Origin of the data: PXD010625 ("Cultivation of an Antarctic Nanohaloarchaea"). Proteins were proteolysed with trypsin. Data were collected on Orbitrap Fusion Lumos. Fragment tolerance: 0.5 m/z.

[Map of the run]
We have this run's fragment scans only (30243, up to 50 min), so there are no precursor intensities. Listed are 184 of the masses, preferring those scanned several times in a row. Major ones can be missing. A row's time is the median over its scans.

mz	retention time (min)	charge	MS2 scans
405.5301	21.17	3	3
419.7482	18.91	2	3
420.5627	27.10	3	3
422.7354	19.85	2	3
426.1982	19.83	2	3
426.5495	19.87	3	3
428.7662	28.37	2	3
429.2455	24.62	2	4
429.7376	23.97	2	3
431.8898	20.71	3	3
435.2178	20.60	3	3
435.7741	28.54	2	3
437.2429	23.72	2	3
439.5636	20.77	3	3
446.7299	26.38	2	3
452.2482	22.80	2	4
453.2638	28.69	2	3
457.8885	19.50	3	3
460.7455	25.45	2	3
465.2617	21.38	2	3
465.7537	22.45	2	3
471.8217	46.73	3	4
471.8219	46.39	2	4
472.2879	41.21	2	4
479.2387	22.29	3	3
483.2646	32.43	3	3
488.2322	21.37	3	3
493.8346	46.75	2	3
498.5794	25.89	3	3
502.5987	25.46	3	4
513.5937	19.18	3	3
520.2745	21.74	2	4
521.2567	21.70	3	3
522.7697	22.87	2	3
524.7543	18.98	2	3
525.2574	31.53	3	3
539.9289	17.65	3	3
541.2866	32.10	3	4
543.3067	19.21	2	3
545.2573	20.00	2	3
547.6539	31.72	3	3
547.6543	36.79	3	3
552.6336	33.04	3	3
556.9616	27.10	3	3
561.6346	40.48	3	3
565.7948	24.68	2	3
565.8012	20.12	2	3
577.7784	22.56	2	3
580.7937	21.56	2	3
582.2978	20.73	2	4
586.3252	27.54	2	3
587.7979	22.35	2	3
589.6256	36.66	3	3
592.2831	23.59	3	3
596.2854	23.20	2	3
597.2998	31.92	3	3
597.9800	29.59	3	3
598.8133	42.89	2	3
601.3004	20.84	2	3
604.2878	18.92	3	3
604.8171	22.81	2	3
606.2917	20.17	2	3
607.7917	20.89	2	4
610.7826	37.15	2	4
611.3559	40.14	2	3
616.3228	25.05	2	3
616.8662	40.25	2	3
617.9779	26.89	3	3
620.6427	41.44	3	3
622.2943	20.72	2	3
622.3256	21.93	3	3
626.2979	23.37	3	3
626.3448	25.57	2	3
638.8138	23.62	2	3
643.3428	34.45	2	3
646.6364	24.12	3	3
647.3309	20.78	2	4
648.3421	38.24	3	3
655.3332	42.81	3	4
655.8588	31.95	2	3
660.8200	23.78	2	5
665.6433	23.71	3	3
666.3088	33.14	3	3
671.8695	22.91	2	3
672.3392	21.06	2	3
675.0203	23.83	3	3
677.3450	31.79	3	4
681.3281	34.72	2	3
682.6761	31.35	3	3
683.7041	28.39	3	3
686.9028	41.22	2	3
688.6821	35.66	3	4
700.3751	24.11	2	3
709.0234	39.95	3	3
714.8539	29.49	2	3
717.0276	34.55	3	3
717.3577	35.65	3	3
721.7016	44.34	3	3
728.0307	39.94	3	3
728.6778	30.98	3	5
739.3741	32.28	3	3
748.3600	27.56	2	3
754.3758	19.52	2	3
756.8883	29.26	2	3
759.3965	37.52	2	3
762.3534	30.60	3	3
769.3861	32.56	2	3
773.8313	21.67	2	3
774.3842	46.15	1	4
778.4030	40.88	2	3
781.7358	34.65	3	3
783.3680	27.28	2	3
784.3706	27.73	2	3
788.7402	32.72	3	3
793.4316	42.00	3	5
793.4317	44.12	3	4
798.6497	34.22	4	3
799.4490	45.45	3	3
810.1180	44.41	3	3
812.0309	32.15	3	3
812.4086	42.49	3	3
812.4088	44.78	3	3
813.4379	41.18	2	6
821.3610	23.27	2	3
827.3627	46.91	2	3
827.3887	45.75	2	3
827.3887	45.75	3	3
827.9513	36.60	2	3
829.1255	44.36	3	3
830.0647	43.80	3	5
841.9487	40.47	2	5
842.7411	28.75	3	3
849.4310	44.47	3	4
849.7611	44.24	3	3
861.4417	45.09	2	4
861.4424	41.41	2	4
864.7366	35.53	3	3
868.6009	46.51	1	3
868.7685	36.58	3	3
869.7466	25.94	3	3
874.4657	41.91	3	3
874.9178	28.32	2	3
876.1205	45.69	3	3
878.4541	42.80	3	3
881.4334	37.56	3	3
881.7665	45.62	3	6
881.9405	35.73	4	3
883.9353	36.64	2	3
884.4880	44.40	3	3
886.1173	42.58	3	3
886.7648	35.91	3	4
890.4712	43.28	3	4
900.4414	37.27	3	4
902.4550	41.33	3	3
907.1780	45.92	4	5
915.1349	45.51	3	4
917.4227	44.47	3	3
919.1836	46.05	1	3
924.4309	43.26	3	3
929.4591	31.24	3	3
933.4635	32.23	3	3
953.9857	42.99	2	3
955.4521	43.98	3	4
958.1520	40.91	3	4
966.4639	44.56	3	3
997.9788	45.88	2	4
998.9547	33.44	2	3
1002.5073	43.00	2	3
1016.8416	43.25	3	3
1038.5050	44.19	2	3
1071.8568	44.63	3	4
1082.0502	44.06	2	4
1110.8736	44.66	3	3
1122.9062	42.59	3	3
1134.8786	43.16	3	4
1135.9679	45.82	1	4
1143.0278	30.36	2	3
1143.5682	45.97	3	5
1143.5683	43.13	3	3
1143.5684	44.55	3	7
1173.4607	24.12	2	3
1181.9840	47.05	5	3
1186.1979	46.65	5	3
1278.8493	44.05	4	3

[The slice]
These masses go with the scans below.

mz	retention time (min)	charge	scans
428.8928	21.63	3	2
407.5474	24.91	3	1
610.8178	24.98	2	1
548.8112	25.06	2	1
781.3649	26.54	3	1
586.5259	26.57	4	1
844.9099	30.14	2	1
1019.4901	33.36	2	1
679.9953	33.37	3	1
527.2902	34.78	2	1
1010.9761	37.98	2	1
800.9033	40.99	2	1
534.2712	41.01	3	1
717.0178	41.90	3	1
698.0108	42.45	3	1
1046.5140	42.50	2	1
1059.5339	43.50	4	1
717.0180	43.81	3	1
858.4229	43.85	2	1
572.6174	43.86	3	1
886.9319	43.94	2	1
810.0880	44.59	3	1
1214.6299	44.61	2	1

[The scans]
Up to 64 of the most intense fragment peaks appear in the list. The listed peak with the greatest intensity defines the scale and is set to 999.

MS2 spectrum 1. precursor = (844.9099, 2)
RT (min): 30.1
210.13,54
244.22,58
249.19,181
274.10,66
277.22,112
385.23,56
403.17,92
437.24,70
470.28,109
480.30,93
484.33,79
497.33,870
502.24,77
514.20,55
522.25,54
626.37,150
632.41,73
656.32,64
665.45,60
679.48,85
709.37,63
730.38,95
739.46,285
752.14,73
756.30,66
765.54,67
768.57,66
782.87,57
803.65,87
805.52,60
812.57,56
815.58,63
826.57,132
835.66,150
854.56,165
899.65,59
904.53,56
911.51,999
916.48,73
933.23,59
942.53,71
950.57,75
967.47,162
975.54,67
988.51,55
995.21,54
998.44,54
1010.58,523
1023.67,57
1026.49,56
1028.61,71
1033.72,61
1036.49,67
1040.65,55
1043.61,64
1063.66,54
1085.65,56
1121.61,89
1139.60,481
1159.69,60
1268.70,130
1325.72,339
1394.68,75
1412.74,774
Labelled peaks: 497.33 is y4; 626.37 is y5; 739.46 is y6; 854.56 is y7; 911.51 is y8; 1010.58 is y9; 1139.60 is y10; 1268.70 is y11; 1325.72 is y12; 1412.74 is y13; 277.22 is b2; 679.48 is b6; 950.57 is b9; 1063.66 is b10; 480.30 is y4-NH3; 1121.61 is y10-H2O; 1394.68 is y13-H2O; 403.17 is b4-H2O; 249.19 is a2; 522.25 is a5
Leading candidate: YLSGEEVGDLEPPQR
Probability correct: 0.99
Also possible: nothing close

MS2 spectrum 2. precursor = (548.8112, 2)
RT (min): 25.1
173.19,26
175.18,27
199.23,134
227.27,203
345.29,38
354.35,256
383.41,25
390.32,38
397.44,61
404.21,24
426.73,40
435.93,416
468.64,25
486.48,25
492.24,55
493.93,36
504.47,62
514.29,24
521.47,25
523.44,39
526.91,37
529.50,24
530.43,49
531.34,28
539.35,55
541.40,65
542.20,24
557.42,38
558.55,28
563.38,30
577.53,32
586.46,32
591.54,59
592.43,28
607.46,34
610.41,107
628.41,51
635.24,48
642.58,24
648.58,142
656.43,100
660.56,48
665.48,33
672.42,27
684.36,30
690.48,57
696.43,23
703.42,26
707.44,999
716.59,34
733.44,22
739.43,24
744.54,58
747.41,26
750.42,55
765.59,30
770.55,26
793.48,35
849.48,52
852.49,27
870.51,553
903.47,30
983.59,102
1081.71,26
Labelled peaks: 175.18 is y1; 523.44 is y4; 610.41 is y5; 707.44 is y6; 354.35 is y6 2+; 870.51 is y7; 435.93 is y7 2+; 983.59 is y8; 227.27 is b2; 390.32 is b3; 690.48 is y6-NH3; 852.49 is y7-H2O; 199.23 is a2
Leading candidate: ILYPSGYKR
Probability correct: 0.95
Also possible: nothing close

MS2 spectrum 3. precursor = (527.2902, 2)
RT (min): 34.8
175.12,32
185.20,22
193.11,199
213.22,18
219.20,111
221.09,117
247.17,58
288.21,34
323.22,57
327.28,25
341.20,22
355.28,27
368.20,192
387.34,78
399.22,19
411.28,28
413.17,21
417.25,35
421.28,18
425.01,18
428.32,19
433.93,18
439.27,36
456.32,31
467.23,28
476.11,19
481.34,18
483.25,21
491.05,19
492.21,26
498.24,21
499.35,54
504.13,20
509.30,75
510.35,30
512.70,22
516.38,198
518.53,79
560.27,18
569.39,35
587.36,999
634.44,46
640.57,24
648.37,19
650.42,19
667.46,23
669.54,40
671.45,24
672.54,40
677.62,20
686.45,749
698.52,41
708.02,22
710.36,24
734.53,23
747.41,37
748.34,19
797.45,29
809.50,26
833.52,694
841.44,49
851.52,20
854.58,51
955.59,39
Labelled peaks: 175.12 is y1; 288.21 is y2; 387.34 is y3; 516.38 is y4; 587.36 is y5; 686.45 is y6; 833.52 is y7; 417.25 is y7 2+; 221.09 is b2; 368.20 is b3; 467.23 is b4; 667.46 is b6; 498.24 is y4-H2O; 569.39 is y5-H2O; 193.11 is a2; 439.27 is a4; 851.52 is a8
Leading candidate: GYFVAEVLR
Probability correct: 0.99
Also possible: nothing close

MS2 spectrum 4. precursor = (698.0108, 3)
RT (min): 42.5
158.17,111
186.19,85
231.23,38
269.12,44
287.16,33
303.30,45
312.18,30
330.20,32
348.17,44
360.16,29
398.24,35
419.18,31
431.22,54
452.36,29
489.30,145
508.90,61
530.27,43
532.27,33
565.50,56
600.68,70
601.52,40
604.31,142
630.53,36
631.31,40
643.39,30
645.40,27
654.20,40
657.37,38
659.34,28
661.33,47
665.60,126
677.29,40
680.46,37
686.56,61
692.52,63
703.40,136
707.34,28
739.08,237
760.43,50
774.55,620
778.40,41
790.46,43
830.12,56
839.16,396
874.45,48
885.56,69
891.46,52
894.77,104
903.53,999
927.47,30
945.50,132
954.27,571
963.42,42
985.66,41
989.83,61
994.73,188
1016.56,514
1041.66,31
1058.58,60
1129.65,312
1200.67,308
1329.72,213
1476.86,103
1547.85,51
Labelled peaks: 303.30 is y2; 489.30 is y4; 604.31 is y5; 703.40 is y6; 452.36 is y8 2+; 1016.56 is y9; 508.90 is y9 2+; 1129.65 is y10; 565.50 is y10 2+; 1200.67 is y11; 1329.72 is y12; 665.60 is y12 2+; 1476.86 is y13; 739.08 is y13 2+; 1547.85 is y14; 839.16 is y15 2+; 954.27 is y17 2+; 186.19 is b2; 287.16 is b3; 963.42 is b9; 885.56 is y8-H2O; 269.12 is b3-H2O; 398.24 is b4-H2O; 874.45 is b8-H2O; 1058.58 is b10-H2O; 158.17 is a2 or y1-NH3; 774.55 is y14 2+ or y7; 903.53 is y8 or y16 2+
Leading candidate: NATEEAFEALIEAVDGEKR
Probability correct: 0.99
Also possible: nothing close

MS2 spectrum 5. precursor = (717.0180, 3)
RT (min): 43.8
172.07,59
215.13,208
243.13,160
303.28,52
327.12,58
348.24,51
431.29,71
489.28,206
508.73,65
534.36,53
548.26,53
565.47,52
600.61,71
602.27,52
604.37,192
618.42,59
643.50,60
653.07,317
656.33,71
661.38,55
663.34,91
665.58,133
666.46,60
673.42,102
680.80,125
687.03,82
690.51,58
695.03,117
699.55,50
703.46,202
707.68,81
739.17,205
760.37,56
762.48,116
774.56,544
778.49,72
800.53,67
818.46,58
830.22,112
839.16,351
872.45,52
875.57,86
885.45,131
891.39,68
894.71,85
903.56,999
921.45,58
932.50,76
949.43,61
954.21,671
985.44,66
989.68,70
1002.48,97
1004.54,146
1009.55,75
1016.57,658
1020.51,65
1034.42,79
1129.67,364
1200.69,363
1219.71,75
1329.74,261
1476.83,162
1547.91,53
Relative to scan 4, the neutral mass is about 57.02 Da heavier. Recurring here: scan 4's y11, y12, y12 2+, y13, y13 2+, y14, y15 2+ and y17 2+. Moved by the same mass: that scan's b2 to 243.13, b9 to 1020.51.
Labelled peaks: 303.28 is y2; 489.28 is y4; 604.37 is y5; 703.46 is y6; 1016.57 is y9; 508.73 is y9 2+; 1129.67 is y10; 565.47 is y10 2+; 1200.69 is y11; 1329.74 is y12; 665.58 is y12 2+; 1476.83 is y13; 739.17 is y13 2+; 1547.91 is y14; 839.16 is y15 2+; 954.21 is y17 2+; 989.68 is y18 2+; 172.07 is b1; 243.13 is b2; 602.27 is b5; 673.42 is b6; 949.43 is b8; 1020.51 is b9; 885.45 is y8-H2O; 894.71 is y16-H2O 2+; 327.12 is b3-NH3; 932.50 is b8-NH3; 1002.48 is b9-H2O; 215.13 is a2; 921.45 is a8; 774.56 is y7 or y14 2+; 903.56 is y8 or y16 2+
Leading candidate: (+57.02)-NATEEAFEALIEAVDGEKR
Probability correct: 0.85
Also possible: nothing close

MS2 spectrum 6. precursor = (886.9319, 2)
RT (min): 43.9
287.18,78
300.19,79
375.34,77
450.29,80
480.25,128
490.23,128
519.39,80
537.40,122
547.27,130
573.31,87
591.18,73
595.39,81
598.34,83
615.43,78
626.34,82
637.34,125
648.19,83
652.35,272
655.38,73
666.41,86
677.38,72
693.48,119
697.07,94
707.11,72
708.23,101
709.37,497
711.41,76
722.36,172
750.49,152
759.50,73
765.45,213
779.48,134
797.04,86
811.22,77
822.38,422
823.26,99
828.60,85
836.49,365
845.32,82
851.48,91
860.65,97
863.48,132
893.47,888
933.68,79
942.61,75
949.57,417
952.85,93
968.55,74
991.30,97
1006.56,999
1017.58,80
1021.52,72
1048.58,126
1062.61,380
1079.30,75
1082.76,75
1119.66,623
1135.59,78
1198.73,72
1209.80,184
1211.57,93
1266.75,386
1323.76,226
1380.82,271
Labelled peaks: 480.25 is y4; 652.35 is y5; 709.37 is y6; 822.38 is y7; 893.47 is y8; 1006.56 is y9; 1119.66 is y10; 1266.75 is y11; 1380.82 is y12; 490.23 is b5-NH3; 637.34 is b6-NH3; 750.49 is b7-NH3; 863.48 is b8-NH3; 626.34 is a6; 823.26 is y7 iso1
Leading candidate: GDGYNFLLALGD(+57.02)SFAR
Probability correct: 0.25
Also possible: nothing close

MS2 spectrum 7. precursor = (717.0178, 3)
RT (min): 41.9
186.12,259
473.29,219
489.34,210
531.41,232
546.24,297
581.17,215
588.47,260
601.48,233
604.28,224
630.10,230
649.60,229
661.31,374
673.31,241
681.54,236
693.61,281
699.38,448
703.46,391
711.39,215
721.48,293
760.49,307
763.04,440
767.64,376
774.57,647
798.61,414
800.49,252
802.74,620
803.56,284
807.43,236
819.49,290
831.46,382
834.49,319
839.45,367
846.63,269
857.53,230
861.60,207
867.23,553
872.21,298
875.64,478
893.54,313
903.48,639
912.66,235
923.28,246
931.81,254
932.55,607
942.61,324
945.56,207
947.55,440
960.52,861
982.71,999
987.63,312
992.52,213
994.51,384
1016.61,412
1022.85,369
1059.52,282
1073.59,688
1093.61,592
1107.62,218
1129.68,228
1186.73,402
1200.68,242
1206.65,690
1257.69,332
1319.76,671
Labelled peaks: 489.34 is y3; 546.24 is y4; 661.31 is y5; 760.49 is y6; 831.46 is y7; 960.52 is y8; 1073.59 is y9; 1186.73 is y10; 1257.69 is y11; 767.64 is y13 2+; 867.23 is y15 2+; 931.81 is y16 2+; 982.71 is y17 2+; 186.12 is b2; 473.29 is b9-H2O 2+; 1059.52 is b10-NH3; 802.74 is b15 2+ or y14 2+; 711.39 is prec-H2O 3+
Leading candidate: NATEEAFEALIEAVDGE(+57.02)KR
Probability correct: 0.35
Also possible: NATEEAFEALIEAVD(+57.02)GEKR, probability 0.15; NATEEAFEALIEAVDGEK(+57.02)R, probability 0.15; NATEEAFEALIE(+57.02)AVDGEKR, probability 0.05
These differ only in where the modification sits.

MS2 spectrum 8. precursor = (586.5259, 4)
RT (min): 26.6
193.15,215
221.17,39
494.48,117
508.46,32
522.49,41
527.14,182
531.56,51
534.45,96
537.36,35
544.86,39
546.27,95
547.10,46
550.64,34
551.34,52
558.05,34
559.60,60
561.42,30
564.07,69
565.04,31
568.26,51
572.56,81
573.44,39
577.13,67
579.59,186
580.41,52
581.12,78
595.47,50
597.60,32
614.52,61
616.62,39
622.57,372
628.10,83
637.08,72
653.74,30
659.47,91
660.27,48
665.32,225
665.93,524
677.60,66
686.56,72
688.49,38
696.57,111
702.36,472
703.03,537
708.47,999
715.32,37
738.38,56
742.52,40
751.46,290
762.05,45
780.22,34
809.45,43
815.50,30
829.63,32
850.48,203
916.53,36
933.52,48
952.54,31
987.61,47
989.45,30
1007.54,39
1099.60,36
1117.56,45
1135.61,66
Labelled peaks: 551.34 is y4; 751.46 is y6; 850.48 is y7; 987.61 is y8; 494.48 is y8 2+; 595.47 is y10 2+; 688.49 is y12 2+; 762.05 is y13 2+; 579.59 is y15 3+; 708.47 is y18 3+; 221.17 is b2; 628.10 is b11 2+; 534.45 is y4-NH3; 1007.54 is b9-NH3; 193.15 is a2; 622.57 is y5 or y16 3+; 659.47 is y17-H2O 3+ or y11 2+
Leading candidate: GYQEEGRFGETTHVEANYVR at M+1
Probability correct: 0.99
Also possible: nothing close

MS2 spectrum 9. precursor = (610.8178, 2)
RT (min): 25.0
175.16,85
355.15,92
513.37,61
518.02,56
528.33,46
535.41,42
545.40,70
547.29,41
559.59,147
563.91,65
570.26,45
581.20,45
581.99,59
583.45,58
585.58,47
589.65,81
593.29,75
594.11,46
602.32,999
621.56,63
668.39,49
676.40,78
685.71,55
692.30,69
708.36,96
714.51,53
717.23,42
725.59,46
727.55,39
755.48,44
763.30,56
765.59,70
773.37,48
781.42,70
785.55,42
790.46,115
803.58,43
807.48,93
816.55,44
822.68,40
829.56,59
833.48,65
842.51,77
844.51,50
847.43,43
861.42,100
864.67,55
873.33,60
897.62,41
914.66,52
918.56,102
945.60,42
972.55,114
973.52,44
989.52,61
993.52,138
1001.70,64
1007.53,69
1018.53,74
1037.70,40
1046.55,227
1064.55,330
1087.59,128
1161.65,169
Labelled peaks: 175.16 is y1; 545.40 is y5; 708.36 is y6; 355.15 is y6 2+; 807.48 is y7; 993.52 is y8; 1064.55 is y9; 513.37 is b4; 676.40 is b5; 790.46 is b6; 861.42 is b7; 918.56 is b8; 1046.55 is b9; 528.33 is y5-NH3; 773.37 is b6-NH3; 844.51 is b7-NH3; 833.48 is a7; 1018.53 is a9
Leading candidate: RAWVYNAGQR
Probability correct: 0.99
Also possible: nothing close

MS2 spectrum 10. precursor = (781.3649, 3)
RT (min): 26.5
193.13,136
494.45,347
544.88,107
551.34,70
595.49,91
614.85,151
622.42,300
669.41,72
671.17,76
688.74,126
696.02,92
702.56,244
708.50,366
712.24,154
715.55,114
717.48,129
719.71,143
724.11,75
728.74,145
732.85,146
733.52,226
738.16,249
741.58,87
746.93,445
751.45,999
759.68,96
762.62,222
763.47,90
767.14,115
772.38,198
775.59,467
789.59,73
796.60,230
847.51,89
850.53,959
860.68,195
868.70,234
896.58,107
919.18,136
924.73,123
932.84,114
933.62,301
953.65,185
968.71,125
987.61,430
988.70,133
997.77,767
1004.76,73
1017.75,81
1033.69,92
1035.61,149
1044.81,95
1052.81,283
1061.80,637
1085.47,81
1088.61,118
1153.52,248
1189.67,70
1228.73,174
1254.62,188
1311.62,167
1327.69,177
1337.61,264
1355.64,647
Labelled peaks: 551.34 is y4; 622.42 is y5; 751.45 is y6; 850.53 is y7; 987.61 is y8; 494.45 is y8 2+; 1088.61 is y9; 544.88 is y9 2+; 1189.67 is y10; 595.49 is y10 2+; 688.74 is y12 2+; 868.70 is y15 2+; 997.77 is y17 2+; 1061.80 is y18 2+; 708.50 is y18 3+; 1153.52 is b10; 1254.62 is b11; 1355.64 is b12; 746.93 is b13 2+; 796.60 is b14 2+; 896.58 is b16 2+; 953.65 is b17 2+; 733.52 is y6-H2O; 1337.61 is b12-H2O; 669.41 is b12-H2O 2+; 193.13 is a2; 775.59 is prec-H2O 3+; 988.70 is y8 iso1
Leading candidate: GYQEEGRFGETTHVEANYVR
Probability correct: 0.99
Also possible: nothing close

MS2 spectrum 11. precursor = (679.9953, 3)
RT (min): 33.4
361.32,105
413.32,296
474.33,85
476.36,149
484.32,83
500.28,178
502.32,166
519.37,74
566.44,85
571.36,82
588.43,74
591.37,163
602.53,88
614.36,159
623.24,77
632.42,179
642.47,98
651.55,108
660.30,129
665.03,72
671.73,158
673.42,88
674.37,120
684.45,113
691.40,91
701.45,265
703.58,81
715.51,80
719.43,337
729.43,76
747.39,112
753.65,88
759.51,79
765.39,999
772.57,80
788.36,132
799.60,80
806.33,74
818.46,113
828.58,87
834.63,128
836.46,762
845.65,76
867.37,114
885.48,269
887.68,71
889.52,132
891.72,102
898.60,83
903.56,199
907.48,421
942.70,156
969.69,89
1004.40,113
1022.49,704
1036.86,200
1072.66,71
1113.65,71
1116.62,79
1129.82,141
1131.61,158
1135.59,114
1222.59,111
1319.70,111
Labelled peaks: 361.32 is y3; 476.36 is y4; 591.37 is y5; 765.39 is y7; 836.46 is y8; 907.48 is y9; 1022.49 is y10; 1135.59 is y11; 1222.59 is y12; 1319.70 is y13; 519.37 is b5; 632.42 is b6; 719.43 is b7; 903.56 is b9; 1131.61 is b11; 566.44 is b11 2+; 747.39 is y7-H2O; 818.46 is y8-H2O; 651.55 is y13-H2O 2+; 502.32 is b5-NH3; 614.36 is b6-H2O; 701.45 is b7-H2O; 799.60 is b8-NH3; 885.48 is b9-H2O; 1113.65 is b11-H2O; 715.51 is b15-H2O 2+; 691.40 is a7; 660.30 is y13 2+ or y6-H2O; 674.37 is prec-H2O 3+
Leading candidate: QVSGFLSPSIDAASSDDSVR
Probability correct: 0.99
Also possible: nothing close

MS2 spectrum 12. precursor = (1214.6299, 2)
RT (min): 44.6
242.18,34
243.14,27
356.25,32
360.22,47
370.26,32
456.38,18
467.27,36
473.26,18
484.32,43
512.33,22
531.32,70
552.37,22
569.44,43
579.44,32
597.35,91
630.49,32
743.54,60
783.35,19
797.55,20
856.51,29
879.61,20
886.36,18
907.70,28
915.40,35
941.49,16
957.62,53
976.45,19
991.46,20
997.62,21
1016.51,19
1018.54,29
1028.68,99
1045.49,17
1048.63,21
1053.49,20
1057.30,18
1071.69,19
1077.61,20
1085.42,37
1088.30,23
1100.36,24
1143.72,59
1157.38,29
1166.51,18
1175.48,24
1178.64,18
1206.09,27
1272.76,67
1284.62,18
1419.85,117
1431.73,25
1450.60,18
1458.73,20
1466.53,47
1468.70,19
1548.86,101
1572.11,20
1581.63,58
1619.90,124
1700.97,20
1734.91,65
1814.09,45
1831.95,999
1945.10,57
Labelled peaks: 531.32 is y4; 630.49 is y5; 743.54 is y6; 856.51 is y7; 957.62 is y8; 1028.68 is y9; 1143.72 is y10; 1272.76 is y11; 1419.85 is y12; 1548.86 is y13; 1619.90 is y14; 1734.91 is y15; 1831.95 is y16; 1945.10 is y17; 242.18 is b2; 370.26 is b3; 484.32 is b4; 597.35 is b5; 1814.09 is y16-H2O; 907.70 is y16-H2O 2+; 467.27 is b4-NH3; 579.44 is b5-H2O; 991.46 is b9-H2O; 569.44 is a5
Leading candidate: LQQNLPDAEFEDATLLVGWIR
Probability correct: 0.99
Also possible: nothing close

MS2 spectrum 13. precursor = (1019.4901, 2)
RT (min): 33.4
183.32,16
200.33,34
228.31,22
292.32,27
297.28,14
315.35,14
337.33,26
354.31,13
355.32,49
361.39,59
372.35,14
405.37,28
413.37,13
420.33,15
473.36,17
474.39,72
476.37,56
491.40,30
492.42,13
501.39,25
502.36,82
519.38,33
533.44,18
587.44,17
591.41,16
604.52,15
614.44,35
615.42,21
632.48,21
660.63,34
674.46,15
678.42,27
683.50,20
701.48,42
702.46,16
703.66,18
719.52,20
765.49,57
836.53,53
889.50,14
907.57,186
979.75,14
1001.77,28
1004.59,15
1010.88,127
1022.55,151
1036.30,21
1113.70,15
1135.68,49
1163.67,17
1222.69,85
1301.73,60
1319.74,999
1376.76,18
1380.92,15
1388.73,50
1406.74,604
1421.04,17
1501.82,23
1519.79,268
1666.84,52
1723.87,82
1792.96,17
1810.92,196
Same neutral mass as scan 11, at another charge and at about the same time. Shared peaks include that scan's y5, y7, y8, y9, y10, y11, y12 and y13.
Labelled peaks: 361.39 is y3; 476.37 is y4; 591.41 is y5; 678.42 is y6; 765.49 is y7; 836.53 is y8; 907.57 is y9; 1022.55 is y10; 1135.68 is y11; 1222.69 is y12; 1319.74 is y13; 660.63 is y13 2+; 1406.74 is y14; 1519.79 is y15; 1666.84 is y16; 1723.87 is y17; 1810.92 is y18; 228.31 is b2; 372.35 is b4; 519.38 is b5; 632.48 is b6; 719.52 is b7; 1004.59 is y10-H2O; 1301.73 is y13-H2O; 1388.73 is y14-H2O; 1501.82 is y15-H2O; 1792.96 is y18-H2O; 297.28 is b3-H2O; 354.31 is b4-H2O; 355.32 is b4-NH3; 501.39 is b5-H2O; 502.36 is b5-NH3; 614.44 is b6-H2O; 701.48 is b7-H2O; 1113.70 is b11-H2O; 200.33 is a2; 491.40 is a5; 1010.88 is prec-H2O 2+
Leading candidate: QVSGFLSPSIDAASSDDSVR
Probability correct: 0.99
Also possible: nothing close

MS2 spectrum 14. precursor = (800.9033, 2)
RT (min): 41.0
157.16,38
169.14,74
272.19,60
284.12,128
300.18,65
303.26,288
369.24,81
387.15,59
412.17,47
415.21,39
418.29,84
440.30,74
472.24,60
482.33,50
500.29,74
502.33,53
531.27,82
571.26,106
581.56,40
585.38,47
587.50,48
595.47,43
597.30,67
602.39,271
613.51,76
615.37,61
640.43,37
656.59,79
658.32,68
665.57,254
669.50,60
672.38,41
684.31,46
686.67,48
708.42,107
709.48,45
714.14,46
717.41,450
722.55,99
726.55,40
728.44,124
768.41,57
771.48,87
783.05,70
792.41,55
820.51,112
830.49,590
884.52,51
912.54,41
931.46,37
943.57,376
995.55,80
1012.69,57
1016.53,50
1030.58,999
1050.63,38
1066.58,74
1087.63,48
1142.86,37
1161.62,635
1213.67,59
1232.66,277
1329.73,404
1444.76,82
Labelled peaks: 303.26 is y2; 418.29 is y3; 531.27 is y4; 602.39 is y5; 717.41 is y6; 830.49 is y7; 943.57 is y8; 472.24 is y8 2+; 1030.58 is y9; 1161.62 is y10; 581.56 is y10 2+; 1232.66 is y11; 1329.73 is y12; 665.57 is y12 2+; 1444.76 is y13; 272.19 is b3; 369.24 is b4; 440.30 is b5; 571.26 is b6; 658.32 is b7; 771.48 is b8; 884.52 is b9; 585.38 is y5-NH3; 1012.69 is y9-H2O; 640.43 is b7-H2O
Leading candidate: GVDPAMSLLDAIDQR
Probability correct: 0.99
Also possible: nothing close

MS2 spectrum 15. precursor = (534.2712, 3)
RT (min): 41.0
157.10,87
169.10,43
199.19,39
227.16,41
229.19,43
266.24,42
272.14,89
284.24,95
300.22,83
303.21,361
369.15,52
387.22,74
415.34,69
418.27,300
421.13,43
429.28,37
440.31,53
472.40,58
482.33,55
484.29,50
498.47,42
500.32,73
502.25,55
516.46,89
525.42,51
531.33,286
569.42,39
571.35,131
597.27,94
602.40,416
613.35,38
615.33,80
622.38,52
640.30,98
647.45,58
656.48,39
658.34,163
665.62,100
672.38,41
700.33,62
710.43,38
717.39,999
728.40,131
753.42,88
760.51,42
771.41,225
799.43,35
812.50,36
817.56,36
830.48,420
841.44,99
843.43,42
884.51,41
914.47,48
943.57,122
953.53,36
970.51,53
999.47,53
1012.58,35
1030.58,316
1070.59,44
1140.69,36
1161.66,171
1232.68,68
The same neutral mass as scan 14, in a different charge state and at about the same time. Shared peaks include that scan's y6, y7, y8, y8 2+, y9, y10, y11 and y12 2+.
Labelled peaks: 303.21 is y2; 418.27 is y3; 531.33 is y4; 266.24 is y4 2+; 602.40 is y5; 717.39 is y6; 830.48 is y7; 943.57 is y8; 472.40 is y8 2+; 1030.58 is y9; 1161.66 is y10; 1232.68 is y11; 665.62 is y12 2+; 157.10 is b2; 272.14 is b3; 369.15 is b4; 440.31 is b5; 571.35 is b6; 658.34 is b7; 771.41 is b8; 884.51 is b9; 999.47 is b10; 500.32 is b10 2+; 1070.59 is b11; 700.33 is y6-NH3; 812.50 is y7-H2O; 1012.58 is y9-H2O; 640.30 is b7-H2O; 753.42 is b8-H2O
Leading candidate: GVDPAMSLLDAIDQR
Probability correct: 0.99
Also possible: nothing close

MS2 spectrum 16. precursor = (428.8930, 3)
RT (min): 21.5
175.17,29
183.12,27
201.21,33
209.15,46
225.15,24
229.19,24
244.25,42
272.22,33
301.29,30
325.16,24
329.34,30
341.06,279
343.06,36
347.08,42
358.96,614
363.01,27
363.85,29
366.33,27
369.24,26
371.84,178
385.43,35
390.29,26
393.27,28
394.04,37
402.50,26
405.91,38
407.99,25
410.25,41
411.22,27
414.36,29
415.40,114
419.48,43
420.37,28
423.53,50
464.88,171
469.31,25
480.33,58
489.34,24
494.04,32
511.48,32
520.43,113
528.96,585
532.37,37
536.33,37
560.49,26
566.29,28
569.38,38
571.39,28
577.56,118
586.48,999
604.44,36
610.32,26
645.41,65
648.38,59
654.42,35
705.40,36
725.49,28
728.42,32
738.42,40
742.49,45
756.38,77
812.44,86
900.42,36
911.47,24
Labelled peaks: 175.17 is y1; 528.96 is y5; 586.48 is y6; 742.49 is y8; 371.84 is y8 2+; 415.40 is y9 2+; 756.38 is b11; 812.44 is y9-NH3; 341.06 is b10-H2O 2+
Leading candidate: AGAAGGASVGGSGLPR
Probability correct: 0.80
Also possible: nothing close

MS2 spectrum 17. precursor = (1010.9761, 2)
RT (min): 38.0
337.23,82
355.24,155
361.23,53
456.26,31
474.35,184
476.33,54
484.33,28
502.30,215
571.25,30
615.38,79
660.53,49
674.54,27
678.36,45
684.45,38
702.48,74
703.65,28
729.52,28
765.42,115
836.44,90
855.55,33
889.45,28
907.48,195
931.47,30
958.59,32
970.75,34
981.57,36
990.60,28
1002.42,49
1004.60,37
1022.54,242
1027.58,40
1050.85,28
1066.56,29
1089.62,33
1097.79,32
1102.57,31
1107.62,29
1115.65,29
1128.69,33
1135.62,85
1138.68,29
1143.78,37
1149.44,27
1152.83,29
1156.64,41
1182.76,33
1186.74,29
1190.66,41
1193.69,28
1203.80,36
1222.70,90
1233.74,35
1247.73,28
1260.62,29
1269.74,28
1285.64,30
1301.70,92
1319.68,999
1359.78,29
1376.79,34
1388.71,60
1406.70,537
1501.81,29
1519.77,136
Compared with scan 11, this peptide measures about 17.03 Da lighter. Recurring here: scan 11's y4, y7, y8, y9, y10, y11, y12 and y13. Shifted by that mass: scan 11's b5 to 502.30, b6 to 615.38, b7 to 702.48.
Labelled peaks: 361.23 is y3; 476.33 is y4; 678.36 is y6; 765.42 is y7; 836.44 is y8; 907.48 is y9; 1022.54 is y10; 1135.62 is y11; 1222.70 is y12; 1319.68 is y13; 1406.70 is y14; 1519.77 is y15; 355.24 is b4; 502.30 is b5; 615.38 is b6; 702.48 is b7; 889.45 is y9-H2O; 1301.70 is y13-H2O; 1388.71 is y14-H2O; 1501.81 is y15-H2O; 337.23 is b4-H2O; 484.33 is b5-H2O; 684.45 is b7-H2O; 981.57 is b10-H2O; 474.35 is a5; 703.65 is b7 iso1
Leading candidate: (-17.03)-QVSGFLSPSIDAASSDDSVR
Probability correct: 0.99
Also possible: nothing close

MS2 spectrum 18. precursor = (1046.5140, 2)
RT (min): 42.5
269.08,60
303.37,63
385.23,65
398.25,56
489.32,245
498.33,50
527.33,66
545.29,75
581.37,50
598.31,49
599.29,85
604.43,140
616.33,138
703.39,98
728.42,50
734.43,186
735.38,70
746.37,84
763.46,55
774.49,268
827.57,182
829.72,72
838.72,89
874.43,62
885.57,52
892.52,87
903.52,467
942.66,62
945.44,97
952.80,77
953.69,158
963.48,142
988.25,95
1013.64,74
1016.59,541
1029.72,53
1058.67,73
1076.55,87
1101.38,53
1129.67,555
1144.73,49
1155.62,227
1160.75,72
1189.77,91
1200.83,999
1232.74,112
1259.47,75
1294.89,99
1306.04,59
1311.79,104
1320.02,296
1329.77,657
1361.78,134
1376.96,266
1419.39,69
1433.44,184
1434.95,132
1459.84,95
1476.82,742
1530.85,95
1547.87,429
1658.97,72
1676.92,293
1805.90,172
Same neutral mass as scan 4, in a different charge state and at about the same time. The peaks in common include that scan's y5, y6, y9, y10, y11, y12, y13 and y14.
Labelled peaks: 303.37 is y2; 489.32 is y4; 604.43 is y5; 703.39 is y6; 774.49 is y7; 903.52 is y8; 1016.59 is y9; 1129.67 is y10; 1200.83 is y11; 1329.77 is y12; 1476.82 is y13; 1547.87 is y14; 1676.92 is y15; 1805.90 is y16; 545.29 is b5; 616.33 is b6; 763.46 is b7; 892.52 is b8; 963.48 is b9; 1076.55 is b10; 1189.77 is b11; 885.57 is y8-H2O; 1311.79 is y12-H2O; 1459.84 is y13-NH3; 1530.85 is y14-NH3; 1658.97 is y15-H2O; 269.08 is b3-H2O; 398.25 is b4-H2O; 527.33 is b5-H2O; 598.31 is b6-H2O; 599.29 is b6-NH3; 746.37 is b7-NH3; 874.43 is b8-H2O; 945.44 is b9-H2O; 1058.67 is b10-H2O
Leading candidate: NATEEAFEALIEAVDGEKR
Probability correct: 0.99
Also possible: nothing close

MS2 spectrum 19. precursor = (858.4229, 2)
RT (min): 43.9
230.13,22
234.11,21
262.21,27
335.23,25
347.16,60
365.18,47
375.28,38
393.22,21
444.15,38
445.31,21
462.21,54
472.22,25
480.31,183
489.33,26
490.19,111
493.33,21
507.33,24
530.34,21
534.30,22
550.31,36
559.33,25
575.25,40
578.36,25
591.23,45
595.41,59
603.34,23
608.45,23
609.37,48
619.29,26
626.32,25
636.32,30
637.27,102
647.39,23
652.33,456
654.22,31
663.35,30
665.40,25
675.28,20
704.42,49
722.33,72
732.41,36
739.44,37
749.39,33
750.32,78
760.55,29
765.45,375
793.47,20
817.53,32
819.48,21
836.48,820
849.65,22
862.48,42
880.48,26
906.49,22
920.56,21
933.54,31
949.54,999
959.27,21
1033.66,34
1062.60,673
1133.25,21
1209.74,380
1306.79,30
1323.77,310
Labelled peaks: 480.31 is y4; 595.41 is y5; 652.33 is y6; 765.45 is y7; 836.48 is y8; 949.54 is y9; 1062.60 is y10; 1209.74 is y11; 1323.77 is y12; 230.13 is b3; 507.33 is b5; 654.22 is b6; 880.48 is b8; 462.21 is y4-H2O; 578.36 is y5-NH3; 819.48 is y8-NH3; 489.33 is b5-H2O; 490.19 is b5-NH3; 636.32 is b6-H2O; 637.27 is b6-NH3; 749.39 is b7-H2O; 750.32 is b7-NH3; 862.48 is b8-H2O; 933.54 is b9-H2O; 365.18 is a4; 626.32 is a6; 739.44 is a7
Leading candidate: GDGYNFLLALGDSFAR
Probability correct: 0.99
Also possible: nothing close

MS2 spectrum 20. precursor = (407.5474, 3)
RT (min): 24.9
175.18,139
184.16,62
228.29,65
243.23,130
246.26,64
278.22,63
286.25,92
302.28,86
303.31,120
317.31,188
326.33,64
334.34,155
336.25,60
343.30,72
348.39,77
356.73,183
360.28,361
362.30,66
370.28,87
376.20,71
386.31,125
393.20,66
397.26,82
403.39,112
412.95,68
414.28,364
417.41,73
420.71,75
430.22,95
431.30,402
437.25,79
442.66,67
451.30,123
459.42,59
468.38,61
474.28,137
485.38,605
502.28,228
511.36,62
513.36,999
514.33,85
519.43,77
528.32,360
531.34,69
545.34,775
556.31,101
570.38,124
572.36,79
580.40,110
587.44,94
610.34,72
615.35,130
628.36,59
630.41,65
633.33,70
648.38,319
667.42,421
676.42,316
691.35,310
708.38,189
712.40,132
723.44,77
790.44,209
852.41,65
The same neutral mass as scan 9, in a different charge state and at about the same time. Recurring here: scan 9's b4, b5, b6, y1, y5 and y6.
Labelled peaks: 175.18 is y1; 303.31 is y2; 360.28 is y3; 431.30 is y4; 545.34 is y5; 708.38 is y6; 228.29 is b2; 414.28 is b3; 513.36 is b4; 676.42 is b5; 790.44 is b6; 286.25 is y2-NH3; 343.30 is y3-NH3; 397.26 is b3-NH3; 386.31 is a3; 485.38 is a4; 514.33 is b4 iso1
Leading candidate: RAWVYNAGQR
Probability correct: 0.99
Also possible: nothing close

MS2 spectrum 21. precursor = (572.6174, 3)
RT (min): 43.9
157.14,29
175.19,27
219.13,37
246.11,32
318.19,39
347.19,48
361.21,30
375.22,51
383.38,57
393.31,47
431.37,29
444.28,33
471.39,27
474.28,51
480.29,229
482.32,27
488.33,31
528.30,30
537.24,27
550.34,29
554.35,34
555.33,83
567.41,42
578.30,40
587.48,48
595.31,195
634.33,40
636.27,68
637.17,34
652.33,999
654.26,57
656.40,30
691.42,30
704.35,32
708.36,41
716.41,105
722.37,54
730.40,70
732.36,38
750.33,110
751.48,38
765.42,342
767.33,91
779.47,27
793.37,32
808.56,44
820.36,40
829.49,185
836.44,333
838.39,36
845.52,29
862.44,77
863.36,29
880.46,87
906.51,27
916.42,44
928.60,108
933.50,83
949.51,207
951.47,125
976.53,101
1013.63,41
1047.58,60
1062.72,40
The same neutral mass as scan 19, at another charge and at about the same time. The peaks in common include that scan's b8, y4, y5, y6, y7, y8, y9 and y10.
Labelled peaks: 175.19 is y1; 246.11 is y2; 393.31 is y3; 480.29 is y4; 595.31 is y5; 652.33 is y6; 765.42 is y7; 836.44 is y8; 949.51 is y9; 1062.72 is y10; 654.26 is b6; 767.33 is b7; 880.46 is b8; 951.47 is b9; 157.14 is y1-H2O; 578.30 is y5-NH3; 634.33 is y6-H2O; 636.27 is b6-H2O; 750.33 is b7-NH3; 862.44 is b8-H2O; 933.50 is b9-H2O; 637.17 is b6-H2O iso1; 751.48 is b7-NH3 iso1; 863.36 is b8-H2O iso1
Leading candidate: GDGYNFLLALGDSFAR
Probability correct: 0.99
Also possible: nothing close

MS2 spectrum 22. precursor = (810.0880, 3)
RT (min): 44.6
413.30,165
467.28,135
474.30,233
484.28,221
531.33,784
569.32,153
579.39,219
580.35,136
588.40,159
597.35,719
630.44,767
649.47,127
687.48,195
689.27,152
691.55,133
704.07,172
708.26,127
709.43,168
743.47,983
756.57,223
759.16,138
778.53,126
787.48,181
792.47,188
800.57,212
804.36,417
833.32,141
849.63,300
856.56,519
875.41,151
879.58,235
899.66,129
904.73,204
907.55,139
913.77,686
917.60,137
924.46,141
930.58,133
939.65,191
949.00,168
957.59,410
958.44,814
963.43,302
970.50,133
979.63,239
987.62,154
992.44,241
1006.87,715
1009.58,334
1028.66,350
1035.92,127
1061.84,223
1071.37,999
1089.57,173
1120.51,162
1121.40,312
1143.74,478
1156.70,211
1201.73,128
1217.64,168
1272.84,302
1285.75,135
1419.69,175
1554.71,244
The same neutral mass as scan 12, at another charge and at about the same time. The peaks in common include that scan's y5, y6, y7, y8, y9, y10, y11 and y12.
Labelled peaks: 474.30 is y3; 531.33 is y4; 630.44 is y5; 743.47 is y6; 856.56 is y7; 957.59 is y8; 1028.66 is y9; 1143.74 is y10; 1272.84 is y11; 1419.69 is y12; 484.28 is b4; 597.35 is b5; 1009.58 is b9; 1156.70 is b10; 1285.75 is b11; 1071.37 is b19 2+; 939.65 is y8-H2O; 907.55 is y16-H2O 2+; 467.28 is b4-NH3; 792.47 is b7-NH3; 992.44 is b9-NH3; 1554.71 is b14-H2O; 804.36 is prec-H2O 3+
Leading candidate: LQQNLPDAEFEDATLLVGWIR
Probability correct: 0.99
Also possible: nothing close

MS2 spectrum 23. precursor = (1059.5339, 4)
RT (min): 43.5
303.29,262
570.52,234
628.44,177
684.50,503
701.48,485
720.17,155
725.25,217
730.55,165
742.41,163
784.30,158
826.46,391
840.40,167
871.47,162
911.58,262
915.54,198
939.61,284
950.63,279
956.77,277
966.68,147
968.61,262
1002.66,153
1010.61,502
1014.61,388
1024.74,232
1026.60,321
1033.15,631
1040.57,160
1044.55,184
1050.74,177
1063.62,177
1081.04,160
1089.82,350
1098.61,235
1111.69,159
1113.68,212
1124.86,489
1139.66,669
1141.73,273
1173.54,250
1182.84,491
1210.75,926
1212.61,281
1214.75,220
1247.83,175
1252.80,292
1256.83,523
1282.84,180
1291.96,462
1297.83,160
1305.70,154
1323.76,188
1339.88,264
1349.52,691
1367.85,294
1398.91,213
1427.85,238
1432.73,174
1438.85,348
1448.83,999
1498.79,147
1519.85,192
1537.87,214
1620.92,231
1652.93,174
Labelled peaks: 303.29 is y2; 701.48 is y6; 915.54 is y8; 1014.61 is y9; 1113.68 is y10; 1214.75 is y11; 1448.83 is y13; 725.25 is y13 2+; 1519.85 is y14; 1620.92 is y15; 968.61 is y18 2+; 1033.15 is y19 2+; 1089.82 is y20 2+; 1124.86 is y21 2+; 1182.84 is y22 2+; 1291.96 is y24 2+; 1349.52 is y25 2+; 1398.91 is y26 2+; 956.77 is y27 3+; 826.46 is b8; 939.61 is b9; 1010.61 is b10; 1139.66 is b11; 570.52 is b11 2+; 1252.80 is b12; 1367.85 is b13; 684.50 is b13 2+; 1438.85 is b14; 720.17 is b14 2+; 1537.87 is b15; 1652.93 is b16; 1282.84 is y24-H2O 2+; 1111.69 is a11
Leading candidate: LLGDDRGVLAEIDAVDAFDAIEDAETAPHTVVVDGLIDQR at M+1
Probability correct: 0.99
Also possible: nothing close

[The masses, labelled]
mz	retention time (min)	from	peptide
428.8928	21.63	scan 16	AGAAGGASVGGSGLPR (uncertain)
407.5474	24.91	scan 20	RAWVYNAGQR
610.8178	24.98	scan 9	RAWVYNAGQR
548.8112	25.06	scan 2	ILYPSGYKR
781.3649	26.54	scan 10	GYQEEGRFGETTHVEANYVR
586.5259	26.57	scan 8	GYQEEGRFGETTHVEANYVR at M+1
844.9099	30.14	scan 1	YLSGEEVGDLEPPQR
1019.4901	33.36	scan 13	QVSGFLSPSIDAASSDDSVR
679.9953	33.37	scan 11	QVSGFLSPSIDAASSDDSVR
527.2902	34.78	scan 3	GYFVAEVLR
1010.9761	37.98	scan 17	(-17.03)-QVSGFLSPSIDAASSDDSVR
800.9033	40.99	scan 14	GVDPAMSLLDAIDQR
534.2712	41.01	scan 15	GVDPAMSLLDAIDQR
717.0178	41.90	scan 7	NATEEAFEALIEAVDGE(+57.02)KR (only a guess)
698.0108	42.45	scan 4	NATEEAFEALIEAVDGEKR
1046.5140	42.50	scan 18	NATEEAFEALIEAVDGEKR
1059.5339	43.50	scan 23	LLGDDRGVLAEIDAVDAFDAIEDAETAPHTVVVDGLIDQR at M+1
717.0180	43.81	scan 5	(+57.02)-NATEEAFEALIEAVDGEKR
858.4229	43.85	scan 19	GDGYNFLLALGDSFAR
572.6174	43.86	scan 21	GDGYNFLLALGDSFAR
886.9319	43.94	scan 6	GDGYNFLLALGD(+57.02)SFAR (only a guess)
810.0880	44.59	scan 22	LQQNLPDAEFEDATLLVGWIR
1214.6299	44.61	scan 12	LQQNLPDAEFEDATLLVGWIR